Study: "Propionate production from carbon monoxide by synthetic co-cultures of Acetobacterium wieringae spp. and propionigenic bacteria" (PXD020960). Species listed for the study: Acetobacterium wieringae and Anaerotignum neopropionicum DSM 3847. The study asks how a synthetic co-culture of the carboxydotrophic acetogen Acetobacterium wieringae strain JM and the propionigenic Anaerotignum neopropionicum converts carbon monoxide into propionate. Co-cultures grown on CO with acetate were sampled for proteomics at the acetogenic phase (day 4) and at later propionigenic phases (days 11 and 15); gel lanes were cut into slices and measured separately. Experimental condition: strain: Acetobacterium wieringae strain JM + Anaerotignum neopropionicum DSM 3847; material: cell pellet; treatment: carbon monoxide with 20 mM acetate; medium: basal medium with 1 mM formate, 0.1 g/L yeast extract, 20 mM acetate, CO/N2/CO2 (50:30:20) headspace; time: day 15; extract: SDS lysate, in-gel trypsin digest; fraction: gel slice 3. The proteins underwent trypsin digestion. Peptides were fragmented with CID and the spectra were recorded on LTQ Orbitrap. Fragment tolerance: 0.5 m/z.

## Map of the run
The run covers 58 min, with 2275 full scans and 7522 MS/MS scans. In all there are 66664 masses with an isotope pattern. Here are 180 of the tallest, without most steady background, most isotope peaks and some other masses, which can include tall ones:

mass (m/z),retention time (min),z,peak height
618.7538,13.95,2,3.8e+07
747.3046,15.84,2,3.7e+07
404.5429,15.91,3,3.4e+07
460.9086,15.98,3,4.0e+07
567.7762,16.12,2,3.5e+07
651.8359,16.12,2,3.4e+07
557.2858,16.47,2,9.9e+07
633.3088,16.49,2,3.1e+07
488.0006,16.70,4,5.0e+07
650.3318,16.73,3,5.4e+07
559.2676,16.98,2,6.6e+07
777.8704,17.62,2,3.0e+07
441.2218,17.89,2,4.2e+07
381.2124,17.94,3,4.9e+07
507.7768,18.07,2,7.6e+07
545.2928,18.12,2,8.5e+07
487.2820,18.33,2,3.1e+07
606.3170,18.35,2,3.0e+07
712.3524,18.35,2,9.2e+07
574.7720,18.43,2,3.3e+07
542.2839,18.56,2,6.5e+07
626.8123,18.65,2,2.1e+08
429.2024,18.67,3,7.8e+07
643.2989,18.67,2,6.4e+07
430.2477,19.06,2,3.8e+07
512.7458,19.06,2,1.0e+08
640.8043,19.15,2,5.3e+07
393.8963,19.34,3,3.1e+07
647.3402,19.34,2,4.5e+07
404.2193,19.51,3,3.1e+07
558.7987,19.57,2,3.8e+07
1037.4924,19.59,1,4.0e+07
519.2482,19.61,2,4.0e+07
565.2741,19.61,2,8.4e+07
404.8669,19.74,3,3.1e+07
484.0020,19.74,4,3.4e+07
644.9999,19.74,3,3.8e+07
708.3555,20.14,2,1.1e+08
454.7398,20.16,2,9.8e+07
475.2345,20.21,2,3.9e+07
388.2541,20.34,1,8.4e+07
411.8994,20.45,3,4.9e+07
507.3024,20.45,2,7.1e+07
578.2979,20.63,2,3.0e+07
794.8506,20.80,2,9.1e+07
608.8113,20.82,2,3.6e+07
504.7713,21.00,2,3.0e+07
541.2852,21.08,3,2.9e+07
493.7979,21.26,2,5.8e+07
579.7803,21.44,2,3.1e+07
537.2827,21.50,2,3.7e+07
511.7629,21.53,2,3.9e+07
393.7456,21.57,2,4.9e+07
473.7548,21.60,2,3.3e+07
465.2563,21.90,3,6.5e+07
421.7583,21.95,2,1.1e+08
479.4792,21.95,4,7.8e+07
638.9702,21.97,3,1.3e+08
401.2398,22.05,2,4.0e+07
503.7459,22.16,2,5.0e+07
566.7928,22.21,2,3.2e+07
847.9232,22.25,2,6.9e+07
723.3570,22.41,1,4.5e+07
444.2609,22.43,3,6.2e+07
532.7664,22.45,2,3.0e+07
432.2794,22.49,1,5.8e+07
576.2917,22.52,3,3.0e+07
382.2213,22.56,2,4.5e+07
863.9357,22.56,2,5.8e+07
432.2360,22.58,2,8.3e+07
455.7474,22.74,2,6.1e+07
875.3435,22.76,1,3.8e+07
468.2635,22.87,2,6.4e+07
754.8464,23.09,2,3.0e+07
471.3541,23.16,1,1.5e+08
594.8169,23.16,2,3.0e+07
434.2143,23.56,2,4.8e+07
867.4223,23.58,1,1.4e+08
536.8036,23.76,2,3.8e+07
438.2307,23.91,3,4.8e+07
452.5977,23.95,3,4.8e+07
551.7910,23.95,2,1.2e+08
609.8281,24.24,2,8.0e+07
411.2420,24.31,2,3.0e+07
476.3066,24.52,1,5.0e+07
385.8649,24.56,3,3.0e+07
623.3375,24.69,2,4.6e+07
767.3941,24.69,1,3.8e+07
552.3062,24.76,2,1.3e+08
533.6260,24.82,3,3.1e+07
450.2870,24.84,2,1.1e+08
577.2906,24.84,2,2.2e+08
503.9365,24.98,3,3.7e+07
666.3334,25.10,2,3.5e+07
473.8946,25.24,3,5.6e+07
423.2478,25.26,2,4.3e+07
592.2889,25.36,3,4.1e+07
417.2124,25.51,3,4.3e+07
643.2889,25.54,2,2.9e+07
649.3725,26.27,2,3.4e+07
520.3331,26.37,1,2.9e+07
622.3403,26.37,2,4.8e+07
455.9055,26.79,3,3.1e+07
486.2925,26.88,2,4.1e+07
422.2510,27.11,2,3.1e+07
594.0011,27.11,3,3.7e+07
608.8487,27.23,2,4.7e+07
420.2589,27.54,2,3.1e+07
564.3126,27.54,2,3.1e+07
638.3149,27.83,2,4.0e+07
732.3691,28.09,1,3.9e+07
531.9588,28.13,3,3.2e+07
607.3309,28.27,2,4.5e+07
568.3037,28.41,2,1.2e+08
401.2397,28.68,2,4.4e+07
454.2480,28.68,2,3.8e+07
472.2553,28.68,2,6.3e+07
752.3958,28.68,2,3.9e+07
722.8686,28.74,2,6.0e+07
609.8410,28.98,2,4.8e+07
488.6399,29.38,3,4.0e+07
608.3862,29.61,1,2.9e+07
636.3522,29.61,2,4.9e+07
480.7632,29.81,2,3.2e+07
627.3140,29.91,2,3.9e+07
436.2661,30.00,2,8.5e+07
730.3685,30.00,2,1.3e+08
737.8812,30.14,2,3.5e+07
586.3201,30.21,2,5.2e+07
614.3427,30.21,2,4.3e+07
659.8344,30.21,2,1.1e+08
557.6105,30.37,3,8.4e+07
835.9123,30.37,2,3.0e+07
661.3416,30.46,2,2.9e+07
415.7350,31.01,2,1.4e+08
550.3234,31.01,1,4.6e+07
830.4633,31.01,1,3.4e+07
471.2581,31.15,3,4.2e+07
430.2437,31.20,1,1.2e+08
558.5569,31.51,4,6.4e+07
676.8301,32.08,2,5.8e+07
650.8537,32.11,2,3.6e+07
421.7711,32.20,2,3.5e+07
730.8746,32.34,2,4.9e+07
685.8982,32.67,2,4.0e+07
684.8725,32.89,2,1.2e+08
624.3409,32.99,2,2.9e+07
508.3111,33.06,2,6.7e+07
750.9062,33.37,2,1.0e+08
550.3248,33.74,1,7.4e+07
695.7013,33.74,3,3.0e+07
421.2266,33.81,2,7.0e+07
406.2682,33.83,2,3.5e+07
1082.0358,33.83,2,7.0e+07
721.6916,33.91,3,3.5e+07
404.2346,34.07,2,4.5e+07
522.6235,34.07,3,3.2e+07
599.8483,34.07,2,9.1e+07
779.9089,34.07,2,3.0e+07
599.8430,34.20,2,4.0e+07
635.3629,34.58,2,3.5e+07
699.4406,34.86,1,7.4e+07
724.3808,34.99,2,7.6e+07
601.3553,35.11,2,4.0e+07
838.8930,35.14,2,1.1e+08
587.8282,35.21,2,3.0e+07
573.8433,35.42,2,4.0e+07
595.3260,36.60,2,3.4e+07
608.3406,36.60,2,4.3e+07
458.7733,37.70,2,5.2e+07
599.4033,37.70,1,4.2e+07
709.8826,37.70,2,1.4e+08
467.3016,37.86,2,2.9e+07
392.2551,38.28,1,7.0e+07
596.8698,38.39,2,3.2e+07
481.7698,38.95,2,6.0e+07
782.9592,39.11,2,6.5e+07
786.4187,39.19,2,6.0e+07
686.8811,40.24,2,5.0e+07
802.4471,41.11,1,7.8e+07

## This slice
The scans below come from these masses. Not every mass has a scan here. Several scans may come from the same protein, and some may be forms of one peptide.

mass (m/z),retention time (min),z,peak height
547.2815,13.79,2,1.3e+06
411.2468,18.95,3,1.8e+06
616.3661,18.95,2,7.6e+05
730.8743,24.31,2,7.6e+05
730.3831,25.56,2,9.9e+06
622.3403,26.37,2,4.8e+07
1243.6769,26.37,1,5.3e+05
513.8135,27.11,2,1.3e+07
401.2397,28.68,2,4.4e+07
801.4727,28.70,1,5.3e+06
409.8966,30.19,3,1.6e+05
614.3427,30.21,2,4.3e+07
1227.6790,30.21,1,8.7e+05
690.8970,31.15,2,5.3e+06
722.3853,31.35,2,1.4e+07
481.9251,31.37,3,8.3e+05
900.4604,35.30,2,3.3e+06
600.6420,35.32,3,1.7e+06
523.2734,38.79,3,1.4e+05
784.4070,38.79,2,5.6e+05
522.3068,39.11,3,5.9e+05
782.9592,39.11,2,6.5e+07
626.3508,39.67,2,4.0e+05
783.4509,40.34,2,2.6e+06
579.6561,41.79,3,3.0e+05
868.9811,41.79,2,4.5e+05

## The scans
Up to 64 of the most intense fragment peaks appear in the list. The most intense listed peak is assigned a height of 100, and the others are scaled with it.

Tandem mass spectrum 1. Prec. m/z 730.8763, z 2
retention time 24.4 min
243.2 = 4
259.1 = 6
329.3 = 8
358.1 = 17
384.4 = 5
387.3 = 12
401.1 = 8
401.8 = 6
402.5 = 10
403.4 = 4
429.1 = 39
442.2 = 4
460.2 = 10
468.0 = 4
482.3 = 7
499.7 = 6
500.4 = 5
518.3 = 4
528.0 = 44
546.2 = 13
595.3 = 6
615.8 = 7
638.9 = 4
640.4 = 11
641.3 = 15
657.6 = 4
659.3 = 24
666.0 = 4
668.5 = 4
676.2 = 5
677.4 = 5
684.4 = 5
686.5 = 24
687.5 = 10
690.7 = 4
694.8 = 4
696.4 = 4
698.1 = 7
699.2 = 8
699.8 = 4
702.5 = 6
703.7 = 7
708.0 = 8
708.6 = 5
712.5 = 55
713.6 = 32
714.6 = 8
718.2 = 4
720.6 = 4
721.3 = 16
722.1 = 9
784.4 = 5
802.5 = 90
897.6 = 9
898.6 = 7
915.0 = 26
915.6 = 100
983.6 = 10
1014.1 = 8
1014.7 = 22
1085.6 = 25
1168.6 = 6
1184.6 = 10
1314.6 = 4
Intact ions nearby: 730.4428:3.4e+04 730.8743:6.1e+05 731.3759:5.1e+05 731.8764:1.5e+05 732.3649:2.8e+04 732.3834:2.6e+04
Labelled peaks: b2-H2O = 259.1, y3-NH3 = 329.3, b3-H2O = 358.1, b4-H2O = 429.1, y4-H2O = 442.2, y4 = 460.2, a5 = 518.3, b5-H2O = 528.0, b5 = 546.2, b6-H2O = 641.3, b6 = 659.3, y7-H2O = 784.4, y7 = 802.5, y8 = 915.6, b9-H2O = 983.6, y9 = 1014.7, y10 = 1085.6, b11-H2O = 1168.6, y11 = 1184.6
Proposed peptide: EM[Oxidation]VAVLN[Deamidated]NINAQK
Confidence: favoured
Next best: EM[Oxidation]VAVLNN[Deamidated]INAQK [outside chance]
Source protein: Large ribosomal subunit protein uL4 (rplD, A0A5D0WNM9, Acetobacterium wieringae)

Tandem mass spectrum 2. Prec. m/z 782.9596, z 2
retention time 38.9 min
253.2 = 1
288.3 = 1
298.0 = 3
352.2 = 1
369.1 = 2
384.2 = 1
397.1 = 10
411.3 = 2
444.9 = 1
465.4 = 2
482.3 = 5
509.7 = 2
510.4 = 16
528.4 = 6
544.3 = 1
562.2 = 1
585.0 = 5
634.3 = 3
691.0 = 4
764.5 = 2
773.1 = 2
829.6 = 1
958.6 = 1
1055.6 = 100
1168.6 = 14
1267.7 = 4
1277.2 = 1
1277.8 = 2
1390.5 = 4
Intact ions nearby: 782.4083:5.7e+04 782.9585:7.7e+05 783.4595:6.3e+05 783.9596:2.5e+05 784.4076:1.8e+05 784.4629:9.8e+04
Labelled peaks: y2 = 288.3, b3 = 298.0, a4 = 369.1, b4 = 397.1, a5 = 482.3, b5 = 510.4, y9^2 = 528.4, y10^2 = 585.0, y11^2 = 634.3, y12^2 = 691.0, y9 = 1055.6, y10 = 1168.6, y11 = 1267.7, b12 = 1277.8
Proposed peptide: ALIVLPENNEAIIR
Confidence: secure
Source protein: Large ribosomal subunit protein uL4 (rplD, A0A5D0WNM9, Acetobacterium wieringae)

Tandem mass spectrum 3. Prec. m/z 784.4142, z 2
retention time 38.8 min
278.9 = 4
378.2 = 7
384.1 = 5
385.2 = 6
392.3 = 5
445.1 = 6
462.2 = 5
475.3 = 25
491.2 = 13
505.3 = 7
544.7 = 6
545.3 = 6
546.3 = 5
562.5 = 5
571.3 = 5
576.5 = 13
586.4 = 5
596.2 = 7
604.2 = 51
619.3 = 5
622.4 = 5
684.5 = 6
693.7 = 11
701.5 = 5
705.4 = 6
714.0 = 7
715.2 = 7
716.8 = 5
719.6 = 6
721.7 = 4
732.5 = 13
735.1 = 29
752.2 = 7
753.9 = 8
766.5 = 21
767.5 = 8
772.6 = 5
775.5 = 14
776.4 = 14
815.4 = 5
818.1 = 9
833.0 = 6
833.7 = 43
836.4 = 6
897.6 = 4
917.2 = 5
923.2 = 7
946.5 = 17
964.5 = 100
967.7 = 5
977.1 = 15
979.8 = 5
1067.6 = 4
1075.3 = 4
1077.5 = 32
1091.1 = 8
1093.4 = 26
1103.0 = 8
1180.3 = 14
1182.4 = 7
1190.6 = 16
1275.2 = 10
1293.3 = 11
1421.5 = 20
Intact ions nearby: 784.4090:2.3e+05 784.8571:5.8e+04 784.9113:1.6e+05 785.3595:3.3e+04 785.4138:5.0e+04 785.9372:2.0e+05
Labelled peaks: b2 = 278.9, b3 = 378.2, y4 = 475.3, b4 = 491.2, y5 or b5 = 604.2, y6 = 732.5, b6 = 735.1, precursor-H2O^2 = 775.5, y7-H2O = 815.4, y7 = 833.7, b7 = 836.4, b8-H2O or y8-H2O = 946.5, y8 = 964.5, b9-H2O = 1075.3, y9 = 1077.5, b9 = 1093.4, b10 = 1180.3, y10 = 1190.6, b12 = 1421.5
Proposed peptide: YDVLIMTQESLQK
Confidence: probable
Source protein: Large ribosomal subunit protein uL4 (rplD, A0A5D0WNM9, Acetobacterium wieringae)

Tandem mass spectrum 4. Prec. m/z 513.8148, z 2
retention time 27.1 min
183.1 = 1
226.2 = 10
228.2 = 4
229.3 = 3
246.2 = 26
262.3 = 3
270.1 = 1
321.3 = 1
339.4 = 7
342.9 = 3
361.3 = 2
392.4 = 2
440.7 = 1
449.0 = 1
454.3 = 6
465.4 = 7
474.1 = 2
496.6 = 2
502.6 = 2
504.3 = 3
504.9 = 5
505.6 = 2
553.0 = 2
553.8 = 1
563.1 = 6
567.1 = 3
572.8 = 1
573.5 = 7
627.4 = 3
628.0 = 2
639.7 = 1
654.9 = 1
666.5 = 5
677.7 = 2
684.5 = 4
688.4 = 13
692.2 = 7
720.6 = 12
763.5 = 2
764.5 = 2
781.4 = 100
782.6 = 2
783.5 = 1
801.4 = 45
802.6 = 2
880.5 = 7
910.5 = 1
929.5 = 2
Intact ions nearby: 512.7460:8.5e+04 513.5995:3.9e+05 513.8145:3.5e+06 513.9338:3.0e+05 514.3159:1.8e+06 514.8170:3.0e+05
Labelled peaks: b2 = 226.2, y2-H2O = 228.2, y2 = 246.2, b3 = 339.4, y3 = 361.3, b4 = 454.3, y8^2 = 465.4, precursor-H2O^2 = 504.9, y5 = 573.5, b6 = 666.5, y6 = 688.4, b7 = 781.4, y7 = 801.4, b8 = 880.5, y8 = 929.5
Proposed peptide: PKIDVLDVK
Confidence: secure
Source protein: Large ribosomal subunit protein uL4 (rplD, A0A5D0WNM9, Acetobacterium wieringae)

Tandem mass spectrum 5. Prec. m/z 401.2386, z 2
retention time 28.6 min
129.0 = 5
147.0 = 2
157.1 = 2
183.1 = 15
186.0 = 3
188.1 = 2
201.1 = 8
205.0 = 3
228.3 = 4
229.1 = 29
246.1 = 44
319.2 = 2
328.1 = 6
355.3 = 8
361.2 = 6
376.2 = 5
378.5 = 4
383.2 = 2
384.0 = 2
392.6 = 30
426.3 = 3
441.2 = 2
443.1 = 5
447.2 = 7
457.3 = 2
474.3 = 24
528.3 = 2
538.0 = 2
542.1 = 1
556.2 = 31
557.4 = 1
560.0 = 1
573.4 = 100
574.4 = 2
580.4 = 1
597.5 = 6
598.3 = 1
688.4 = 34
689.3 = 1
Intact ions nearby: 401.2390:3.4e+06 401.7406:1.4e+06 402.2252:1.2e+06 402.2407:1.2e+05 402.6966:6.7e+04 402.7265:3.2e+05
Relative to scan 4, this peptide measures about 225.15 Da lighter. Shared peaks include that scan's y2, y3, y5 and y6. Shifted by that mass: that scan's b4 to 229.1 (b2 here), b7 to 556.2 (b5 here).
Labelled peaks: y1-H2O = 129.0, y1 = 147.0, a2 = 201.1, b2 = 229.1, y2 = 246.1, b3 = 328.1, y3 = 361.2, precursor-H2O^2 = 392.6, y4 = 474.3, a5 = 528.3, b5 = 556.2, b5 isotope = 557.4, y5 = 573.4, y5 isotope = 574.4, y6 = 688.4, y6 isotope = 689.3
Proposed peptide: IDVLDVK
Confidence: secure
Source protein: Large ribosomal subunit protein uL4 (rplD, A0A5D0WNM9, Acetobacterium wieringae)

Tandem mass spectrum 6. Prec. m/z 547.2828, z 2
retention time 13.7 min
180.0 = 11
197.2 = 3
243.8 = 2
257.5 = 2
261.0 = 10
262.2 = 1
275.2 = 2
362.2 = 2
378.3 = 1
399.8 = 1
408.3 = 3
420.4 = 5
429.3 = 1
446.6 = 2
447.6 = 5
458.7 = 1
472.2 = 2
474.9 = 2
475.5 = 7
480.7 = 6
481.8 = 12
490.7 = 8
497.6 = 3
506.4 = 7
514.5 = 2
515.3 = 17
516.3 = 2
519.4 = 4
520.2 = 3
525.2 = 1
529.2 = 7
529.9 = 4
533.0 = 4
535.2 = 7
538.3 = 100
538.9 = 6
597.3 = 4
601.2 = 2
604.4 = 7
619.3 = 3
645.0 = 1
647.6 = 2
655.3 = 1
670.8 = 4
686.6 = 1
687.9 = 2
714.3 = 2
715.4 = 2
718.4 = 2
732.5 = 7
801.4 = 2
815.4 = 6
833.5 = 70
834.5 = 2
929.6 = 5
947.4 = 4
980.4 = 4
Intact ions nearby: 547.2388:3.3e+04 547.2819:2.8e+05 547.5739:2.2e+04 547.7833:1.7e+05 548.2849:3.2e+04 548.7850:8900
Compared with scan 3, this peptide measures about 474.26 Da lighter. The peaks in common include that scan's y4, y6 and y7. Moved by the same mass: that scan's b6 to 261.0 (b2 here), b9 to 619.3 (b5 here), b12 to 947.4 (b8 here).
Labelled peaks: b2 = 261.0, y4 = 475.5, y8-H2O^2 = 481.8, precursor-H2O^2 = 538.3, y5 = 604.4, b5 = 619.3, y6-H2O = 714.3, y6 = 732.5, b7-H2O = 801.4, y7-H2O = 815.4, y7 = 833.5, y7 isotope = 834.5, b8-H2O = 929.6, b8 = 947.4, y8 = 980.4
Proposed peptide: IM[Oxidation]TQESLQK
Confidence: secure
Source protein: Large ribosomal subunit protein uL4 (rplD, A0A5D0WNM9, Acetobacterium wieringae)

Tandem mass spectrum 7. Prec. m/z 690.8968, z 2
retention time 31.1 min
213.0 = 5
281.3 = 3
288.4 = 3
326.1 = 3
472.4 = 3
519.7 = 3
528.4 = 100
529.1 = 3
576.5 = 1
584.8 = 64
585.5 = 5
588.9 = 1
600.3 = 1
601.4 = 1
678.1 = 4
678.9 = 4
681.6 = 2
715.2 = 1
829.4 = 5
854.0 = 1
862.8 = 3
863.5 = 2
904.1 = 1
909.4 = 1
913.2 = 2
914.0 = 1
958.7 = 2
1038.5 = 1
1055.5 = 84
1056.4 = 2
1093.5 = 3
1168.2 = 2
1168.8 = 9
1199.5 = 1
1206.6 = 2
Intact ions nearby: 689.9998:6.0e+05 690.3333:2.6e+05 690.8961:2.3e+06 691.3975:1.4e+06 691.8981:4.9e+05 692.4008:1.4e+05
Relative to scan 2, the neutral mass is about 184.13 Da lighter. The peaks in common include scan 2's y2, y9, y9^2, y10 and y10^2. Moved by the same mass: that scan's b4 to 213.0 (b2 here), b5 to 326.1 (b3 here), b12 to 1093.5 (b10 here).
Labelled peaks: b2 = 213.0, y2 = 288.4, b3 = 326.1, y4 = 472.4, y9^2 = 528.4, y10^2 = 584.8, y7 = 829.4, b8 = 909.4, y8 = 958.7, y9 = 1055.5, y9 isotope = 1056.4, b10 = 1093.5, y10 = 1168.8, b11 = 1206.6
Proposed peptide: IVLPENNEAIIR
Confidence: secure
Source protein: Large ribosomal subunit protein uL4 (rplD, A0A5D0WNM9, Acetobacterium wieringae)

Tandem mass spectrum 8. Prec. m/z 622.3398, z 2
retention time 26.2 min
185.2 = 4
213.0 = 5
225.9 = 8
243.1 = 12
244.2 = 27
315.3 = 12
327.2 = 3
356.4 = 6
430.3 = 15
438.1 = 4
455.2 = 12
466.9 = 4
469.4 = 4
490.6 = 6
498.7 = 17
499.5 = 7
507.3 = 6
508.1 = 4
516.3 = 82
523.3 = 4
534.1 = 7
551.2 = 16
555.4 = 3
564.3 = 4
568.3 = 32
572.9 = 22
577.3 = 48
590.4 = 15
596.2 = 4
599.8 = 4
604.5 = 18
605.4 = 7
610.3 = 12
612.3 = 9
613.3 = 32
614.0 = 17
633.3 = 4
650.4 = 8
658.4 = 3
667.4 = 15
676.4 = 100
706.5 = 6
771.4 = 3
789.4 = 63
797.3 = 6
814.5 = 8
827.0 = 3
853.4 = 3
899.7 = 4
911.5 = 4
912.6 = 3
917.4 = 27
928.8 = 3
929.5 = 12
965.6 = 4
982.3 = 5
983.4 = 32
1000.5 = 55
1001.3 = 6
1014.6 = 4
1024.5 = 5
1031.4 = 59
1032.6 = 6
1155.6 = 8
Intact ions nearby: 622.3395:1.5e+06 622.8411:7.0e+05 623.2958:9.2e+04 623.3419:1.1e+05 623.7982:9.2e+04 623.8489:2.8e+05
Labelled peaks: a2 = 185.2, y2 = 244.2, y3 = 315.3, b3 = 327.2, y4 = 430.3, b4-NH3 = 438.1, b4 = 455.2, y9^2 = 516.3, b5-NH3 = 551.2, b5 = 568.3, y10^2 = 572.9, y5 = 577.3, precursor-H2O^2 = 613.3, b6-NH3 = 650.4, b6 = 667.4, y6 = 676.4, y7-H2O = 771.4, y7 = 789.4, b7 = 814.5, b8-H2O = 911.5, y8 = 917.4, b8 = 929.5, b9 = 1000.5, b9 isotope = 1001.3, y9 = 1031.4, y9 isotope = 1032.6
Proposed peptide: VLNQLVM[Oxidation]DAPK
Confidence: secure
Source protein: Large ribosomal subunit protein uL4 (rplD, A0A5D0WNM9, Acetobacterium wieringae)

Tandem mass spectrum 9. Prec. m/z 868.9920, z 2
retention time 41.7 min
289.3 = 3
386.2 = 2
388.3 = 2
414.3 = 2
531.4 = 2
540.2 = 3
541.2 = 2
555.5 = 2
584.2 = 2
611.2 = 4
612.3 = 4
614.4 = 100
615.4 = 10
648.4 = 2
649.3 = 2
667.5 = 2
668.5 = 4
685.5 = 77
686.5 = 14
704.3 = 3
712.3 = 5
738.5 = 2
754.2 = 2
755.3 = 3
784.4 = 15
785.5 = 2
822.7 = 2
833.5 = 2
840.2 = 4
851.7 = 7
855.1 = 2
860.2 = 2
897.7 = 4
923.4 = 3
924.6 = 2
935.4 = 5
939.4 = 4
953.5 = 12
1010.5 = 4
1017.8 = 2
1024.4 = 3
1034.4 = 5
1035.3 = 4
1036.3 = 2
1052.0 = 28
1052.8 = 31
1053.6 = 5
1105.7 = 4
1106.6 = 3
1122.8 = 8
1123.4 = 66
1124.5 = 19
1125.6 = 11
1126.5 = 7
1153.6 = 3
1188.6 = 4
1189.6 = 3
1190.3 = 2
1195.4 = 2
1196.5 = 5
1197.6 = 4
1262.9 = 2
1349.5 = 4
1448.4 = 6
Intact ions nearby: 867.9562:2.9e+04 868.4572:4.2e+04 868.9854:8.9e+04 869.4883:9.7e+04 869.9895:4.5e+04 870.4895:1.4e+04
Labelled peaks: y2 = 289.3, y3 = 388.3, b5 = 584.2, y5 = 614.4, y5 isotope = 615.4, y6-NH3 = 668.5, y6 = 685.5, y6 isotope = 686.5, b6 = 712.3, y7 = 784.4, y7 isotope = 785.5, y8 = 897.7, b8-H2O = 935.4, b8 = 953.5, b9 = 1052.8, b9 isotope = 1053.6, b10-H2O = 1105.7, b10 = 1123.4, b10 isotope = 1124.5, y10 = 1153.6
Proposed peptide: EVIELQQLVAPEVNR
Confidence: probable
Source protein: Central glycolytic genes regulator (cggR, A0A1F2PLQ7, Acetobacterium wieringae)

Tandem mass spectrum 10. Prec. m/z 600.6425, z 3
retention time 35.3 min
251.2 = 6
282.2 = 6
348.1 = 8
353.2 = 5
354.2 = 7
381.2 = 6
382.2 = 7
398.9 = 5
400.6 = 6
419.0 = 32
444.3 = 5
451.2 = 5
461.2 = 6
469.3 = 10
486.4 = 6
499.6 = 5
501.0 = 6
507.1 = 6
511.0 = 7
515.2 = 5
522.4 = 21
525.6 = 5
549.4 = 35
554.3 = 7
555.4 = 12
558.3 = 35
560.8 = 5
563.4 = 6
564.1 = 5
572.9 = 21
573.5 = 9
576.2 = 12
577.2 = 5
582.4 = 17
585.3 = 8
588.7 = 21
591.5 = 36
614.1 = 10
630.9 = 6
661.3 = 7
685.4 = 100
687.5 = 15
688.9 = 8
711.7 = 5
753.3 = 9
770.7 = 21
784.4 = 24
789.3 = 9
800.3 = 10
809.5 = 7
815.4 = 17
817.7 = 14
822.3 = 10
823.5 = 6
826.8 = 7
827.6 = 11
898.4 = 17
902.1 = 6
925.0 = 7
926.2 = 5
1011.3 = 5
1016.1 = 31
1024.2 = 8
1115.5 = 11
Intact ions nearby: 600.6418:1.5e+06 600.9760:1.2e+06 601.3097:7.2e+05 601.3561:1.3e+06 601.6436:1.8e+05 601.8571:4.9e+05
Labelled peaks: y4 = 522.4, b11-H2O^2 = 549.4, b6-H2O = 555.4, b11^2 = 558.3, b6 = 573.5, b12-H2O^2 = 630.9, y5 = 685.4, b14^2 = 770.7, y6 = 784.4, b8 = 789.3, y14^2 = 815.4, b15^2 = 827.6, y7 = 898.4, b11 = 1115.5
Proposed peptide: VATTTVSELNVYDM[Oxidation]LK
Confidence: probable
Source protein: Large ribosomal subunit protein uL4 (rplD, A0A5D0WNM9, Acetobacterium wieringae)

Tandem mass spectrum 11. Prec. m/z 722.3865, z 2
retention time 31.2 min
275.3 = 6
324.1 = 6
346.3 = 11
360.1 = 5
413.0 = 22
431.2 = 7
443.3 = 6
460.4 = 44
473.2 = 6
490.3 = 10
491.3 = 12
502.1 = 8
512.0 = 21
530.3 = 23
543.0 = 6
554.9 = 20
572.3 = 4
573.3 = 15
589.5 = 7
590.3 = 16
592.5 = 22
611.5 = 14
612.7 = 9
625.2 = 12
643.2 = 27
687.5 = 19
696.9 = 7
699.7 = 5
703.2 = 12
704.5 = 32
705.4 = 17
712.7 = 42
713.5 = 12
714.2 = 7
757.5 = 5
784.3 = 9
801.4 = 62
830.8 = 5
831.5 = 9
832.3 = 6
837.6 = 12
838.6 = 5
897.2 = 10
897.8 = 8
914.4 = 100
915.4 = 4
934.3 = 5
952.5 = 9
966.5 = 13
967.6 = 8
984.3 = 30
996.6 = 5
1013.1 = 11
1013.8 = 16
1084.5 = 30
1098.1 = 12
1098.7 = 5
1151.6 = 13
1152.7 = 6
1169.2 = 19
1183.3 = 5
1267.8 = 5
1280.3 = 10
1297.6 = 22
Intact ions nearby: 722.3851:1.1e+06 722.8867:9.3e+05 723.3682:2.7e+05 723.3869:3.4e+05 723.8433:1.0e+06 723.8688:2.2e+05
Labelled peaks: y2 = 275.3, y3 = 346.3, b3 = 360.1, b4-H2O = 413.0, b4 = 431.2, y4-NH3 = 443.3, y4 = 460.4, a5 = 502.1, b5 = 530.3, y10^2 = 543.0, y5 = 573.3, y11^2 = 592.5, b6-H2O = 625.2, b6 = 643.2, y6 = 687.5, b7 = 757.5, y7-NH3 = 784.3, y7 = 801.4, y8 = 914.4, y8 isotope = 915.4, b9-H2O = 966.5, b9 = 984.3, y9-NH3 = 996.6, y9 = 1013.8, y10 = 1084.5, b10 = 1098.7, b11-H2O = 1151.6, b12 = 1297.6
Proposed peptide: EMVAVLNNINAQK
Confidence: secure
Source protein: Large ribosomal subunit protein uL4 (rplD, A0A5D0WNM9, Acetobacterium wieringae)

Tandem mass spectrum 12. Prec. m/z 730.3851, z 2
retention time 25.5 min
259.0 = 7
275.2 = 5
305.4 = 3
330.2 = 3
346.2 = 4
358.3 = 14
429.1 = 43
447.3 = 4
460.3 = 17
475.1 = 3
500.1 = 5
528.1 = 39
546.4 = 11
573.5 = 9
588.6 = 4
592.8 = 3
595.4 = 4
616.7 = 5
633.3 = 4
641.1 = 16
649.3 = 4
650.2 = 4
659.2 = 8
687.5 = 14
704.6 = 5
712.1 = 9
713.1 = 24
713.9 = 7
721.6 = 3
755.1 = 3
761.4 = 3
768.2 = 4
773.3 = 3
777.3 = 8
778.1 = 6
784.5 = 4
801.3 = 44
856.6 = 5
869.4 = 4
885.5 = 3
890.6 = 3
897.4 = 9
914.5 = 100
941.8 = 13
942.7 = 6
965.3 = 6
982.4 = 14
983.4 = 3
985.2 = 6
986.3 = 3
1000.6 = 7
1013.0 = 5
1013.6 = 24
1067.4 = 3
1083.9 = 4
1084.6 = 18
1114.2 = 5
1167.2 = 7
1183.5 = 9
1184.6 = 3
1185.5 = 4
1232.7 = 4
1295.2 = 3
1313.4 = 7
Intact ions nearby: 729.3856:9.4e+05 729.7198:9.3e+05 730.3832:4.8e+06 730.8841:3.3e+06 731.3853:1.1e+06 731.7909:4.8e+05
Compared with scan 11, the neutral mass is about 16.00 Da heavier. Recurring here: scan 11's y3, y4, y5, y6, y7, y8, y9 and y10. Moved by the same mass: that scan's b4 to 447.3, b5 to 546.4, b6 to 659.2, b7 to 773.3, b9 to 1000.6.
Labelled peaks: b2-H2O = 259.0, y2 = 275.2, y3 = 346.2, b3-H2O = 358.3, b4-H2O = 429.1, b4 = 447.3, y4 = 460.3, b5-H2O = 528.1, b5 = 546.4, y5 = 573.5, b6 = 659.2, y6 = 687.5, b7 = 773.3, y7-NH3 = 784.5, y7 = 801.3, b8-H2O = 869.4, y8-NH3 = 897.4, y8 = 914.5, b9-H2O = 982.4, b9 = 1000.6, y9 = 1013.6, y10 = 1084.6, y11 = 1183.5, y11 isotope = 1184.6, b11 = 1185.5
Proposed peptide: EM[Oxidation]VAVLNNINAQK
Confidence: secure
Source protein: Large ribosomal subunit protein uL4 (rplD, A0A5D0WNM9, Acetobacterium wieringae)

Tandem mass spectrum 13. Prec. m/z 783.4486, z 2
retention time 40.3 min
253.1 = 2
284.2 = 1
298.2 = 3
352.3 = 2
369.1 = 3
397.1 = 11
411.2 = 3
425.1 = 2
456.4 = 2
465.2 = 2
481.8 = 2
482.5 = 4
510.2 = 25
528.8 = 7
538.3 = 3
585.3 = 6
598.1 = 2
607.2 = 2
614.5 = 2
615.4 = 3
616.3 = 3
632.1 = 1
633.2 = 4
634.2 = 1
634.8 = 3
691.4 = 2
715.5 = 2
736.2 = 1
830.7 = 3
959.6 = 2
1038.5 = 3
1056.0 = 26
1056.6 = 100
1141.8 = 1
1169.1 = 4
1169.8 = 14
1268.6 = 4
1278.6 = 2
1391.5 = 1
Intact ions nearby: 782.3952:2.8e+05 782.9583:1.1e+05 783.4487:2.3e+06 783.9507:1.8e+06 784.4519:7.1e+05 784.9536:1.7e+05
Compared with scan 2, the neutral mass is about 0.98 Da heavier. Recurring here: scan 2's b3, b4, b5, y9^2 and y10^2.
Labelled peaks: b3 = 298.2, b4 = 397.1, a5 = 482.5, b5 = 510.2, y9^2 = 528.8, y10^2 = 585.3, y11^2 = 634.8, y7 = 830.7, y8 = 959.6, y9-H2O = 1038.5, y9 = 1056.6, y10 = 1169.8, y11 = 1268.6, b12 = 1278.6
Proposed peptide: ALIVLPEN[Deamidated]NEAIIR
Confidence: favoured
Next best: ALIVLPENN[Deamidated]EAIIR [outside chance]
Source protein: Large ribosomal subunit protein uL4 (rplD, A0A5D0WNM9, Acetobacterium wieringae)

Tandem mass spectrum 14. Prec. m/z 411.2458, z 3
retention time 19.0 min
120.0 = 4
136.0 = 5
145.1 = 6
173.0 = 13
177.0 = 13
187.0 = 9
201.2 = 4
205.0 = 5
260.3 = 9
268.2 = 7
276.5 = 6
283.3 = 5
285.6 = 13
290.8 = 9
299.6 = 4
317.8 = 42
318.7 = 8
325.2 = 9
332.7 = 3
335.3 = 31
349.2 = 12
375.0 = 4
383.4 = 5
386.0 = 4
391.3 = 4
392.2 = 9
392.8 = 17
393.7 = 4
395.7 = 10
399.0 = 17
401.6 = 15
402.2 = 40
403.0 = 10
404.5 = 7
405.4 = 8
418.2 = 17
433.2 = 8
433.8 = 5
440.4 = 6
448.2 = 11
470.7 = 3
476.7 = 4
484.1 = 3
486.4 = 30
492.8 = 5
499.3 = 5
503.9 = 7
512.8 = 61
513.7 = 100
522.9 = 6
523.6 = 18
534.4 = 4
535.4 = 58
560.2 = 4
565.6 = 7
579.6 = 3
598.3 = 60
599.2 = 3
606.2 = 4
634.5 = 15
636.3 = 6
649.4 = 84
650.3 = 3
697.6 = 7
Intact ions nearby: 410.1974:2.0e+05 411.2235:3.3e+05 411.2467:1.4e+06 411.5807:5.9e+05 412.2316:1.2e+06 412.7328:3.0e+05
Labelled peaks: b2 = 187.0, b6-H2O^2 = 290.8, y6^2 = 317.8, y3 = 335.3, b7^2 = 349.2, b8^2 = 392.8, precursor-H2O^3 = 405.4, y4 = 448.2, b10^2 = 492.8, b5 = 499.3, y10^2 = 523.6, y5 = 535.4, b6 = 598.3, b6 isotope = 599.2, y6 = 634.5, b7 = 697.6
Proposed peptide: SVKPSVVSISTK
Confidence: secure
Source protein: Serine protease Do-like HtrB (htrB, A0A136WDX5, Anaerotignum neopropionicum)

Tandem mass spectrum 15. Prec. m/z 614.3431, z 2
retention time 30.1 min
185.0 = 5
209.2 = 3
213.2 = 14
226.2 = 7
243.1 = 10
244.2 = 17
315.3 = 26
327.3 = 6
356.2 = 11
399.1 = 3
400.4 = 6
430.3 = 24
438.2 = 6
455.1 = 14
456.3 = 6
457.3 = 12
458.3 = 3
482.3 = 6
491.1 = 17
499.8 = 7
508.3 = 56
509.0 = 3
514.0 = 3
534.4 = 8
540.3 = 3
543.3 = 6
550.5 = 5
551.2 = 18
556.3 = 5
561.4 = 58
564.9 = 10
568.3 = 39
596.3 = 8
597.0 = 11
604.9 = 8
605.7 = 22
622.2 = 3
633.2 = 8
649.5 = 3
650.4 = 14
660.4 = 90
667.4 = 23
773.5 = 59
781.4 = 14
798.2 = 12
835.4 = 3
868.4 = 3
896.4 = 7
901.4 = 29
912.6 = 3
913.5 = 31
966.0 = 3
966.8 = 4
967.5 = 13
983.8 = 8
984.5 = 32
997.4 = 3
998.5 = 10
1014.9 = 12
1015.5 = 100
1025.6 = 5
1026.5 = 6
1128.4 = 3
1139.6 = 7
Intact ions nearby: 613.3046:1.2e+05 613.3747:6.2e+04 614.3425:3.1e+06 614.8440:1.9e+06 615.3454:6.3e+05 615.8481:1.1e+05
Compared with scan 8, this peptide measures about 15.99 Da lighter. Recurring here: that scan's b3, b4, b5, b6, y2, y3 and y4. Moved by the same mass: scan 8's b8 to 913.5, b9 to 984.5, y5 to 561.4, y6 to 660.4, y7 to 773.5.
Labelled peaks: b2 = 213.2, y2-H2O = 226.2, y2 = 244.2, y3 = 315.3, b3 = 327.3, y4 = 430.3, b4-NH3 = 438.2, b4 = 455.1, b4 isotope = 456.3, y9^2 = 508.3, a5 = 540.3, y5-H2O = 543.3, b5-NH3 = 551.2, y5 = 561.4, y10^2 = 564.9, b5 = 568.3, b6-H2O = 649.5, b6-NH3 = 650.4, y6 = 660.4, b6 = 667.4, y7 = 773.5, b7-NH3 = 781.4, y8 = 901.4, b8 = 913.5, b9-NH3 = 967.5, b9 = 984.5, y9-H2O = 997.4, y9-NH3 = 998.5, y9 = 1015.5
Proposed peptide: VLNQLVMDAPK
Confidence: secure
Source protein: Large ribosomal subunit protein uL4 (rplD, A0A5D0WNM9, Acetobacterium wieringae)

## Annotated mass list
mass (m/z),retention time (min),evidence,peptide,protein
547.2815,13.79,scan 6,IM[Oxidation]TQESLQK,rplD
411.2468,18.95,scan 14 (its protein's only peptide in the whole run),SVKPSVVSISTK,htrB (rests on one peptide)
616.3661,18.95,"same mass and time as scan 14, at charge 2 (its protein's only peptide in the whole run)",SVKPSVVSISTK,htrB (rests on one peptide)
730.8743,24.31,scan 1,EM[Oxidation]VAVLN[Deamidated]NINAQK (site uncertain),rplD
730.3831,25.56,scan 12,EM[Oxidation]VAVLNNINAQK,rplD
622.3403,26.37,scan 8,VLNQLVM[Oxidation]DAPK,rplD
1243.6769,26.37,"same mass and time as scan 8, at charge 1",VLNQLVM[Oxidation]DAPK,rplD
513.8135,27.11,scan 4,PKIDVLDVK,rplD
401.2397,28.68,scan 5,IDVLDVK,rplD
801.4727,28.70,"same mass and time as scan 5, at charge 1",IDVLDVK,rplD
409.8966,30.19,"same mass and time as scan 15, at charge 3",VLNQLVMDAPK,rplD
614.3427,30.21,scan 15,VLNQLVMDAPK,rplD
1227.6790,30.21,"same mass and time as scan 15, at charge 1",VLNQLVMDAPK,rplD
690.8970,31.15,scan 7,IVLPENNEAIIR,rplD
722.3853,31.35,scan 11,EMVAVLNNINAQK,rplD
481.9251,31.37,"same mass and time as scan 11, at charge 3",EMVAVLNNINAQK,rplD
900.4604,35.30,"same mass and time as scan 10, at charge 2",VATTTVSELNVYDM[Oxidation]LK,rplD
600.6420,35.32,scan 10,VATTTVSELNVYDM[Oxidation]LK,rplD
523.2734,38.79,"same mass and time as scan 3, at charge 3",YDVLIMTQESLQK,rplD
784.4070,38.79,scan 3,YDVLIMTQESLQK,rplD
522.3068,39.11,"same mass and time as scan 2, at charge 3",ALIVLPENNEAIIR,rplD
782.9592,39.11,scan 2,ALIVLPENNEAIIR,rplD
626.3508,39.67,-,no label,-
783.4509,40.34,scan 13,ALIVLPEN[Deamidated]NEAIIR (site uncertain),rplD
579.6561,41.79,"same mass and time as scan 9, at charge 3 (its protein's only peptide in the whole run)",EVIELQQLVAPEVNR,cggR (rests on one peptide)
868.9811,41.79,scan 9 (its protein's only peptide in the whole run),EVIELQQLVAPEVNR,cggR (rests on one peptide)

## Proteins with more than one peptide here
- Scans 1, 2, 3, 4, 5, 6, 7, 8, 10, 11, 12, 13 and 15: 9 peptides of Large ribosomal subunit protein uL4 (rplD, A0A5D0WNM9, Acetobacterium wieringae). These scans cover residues 2-10, 125-135, 138-164 and 172-200 of its 206 residues.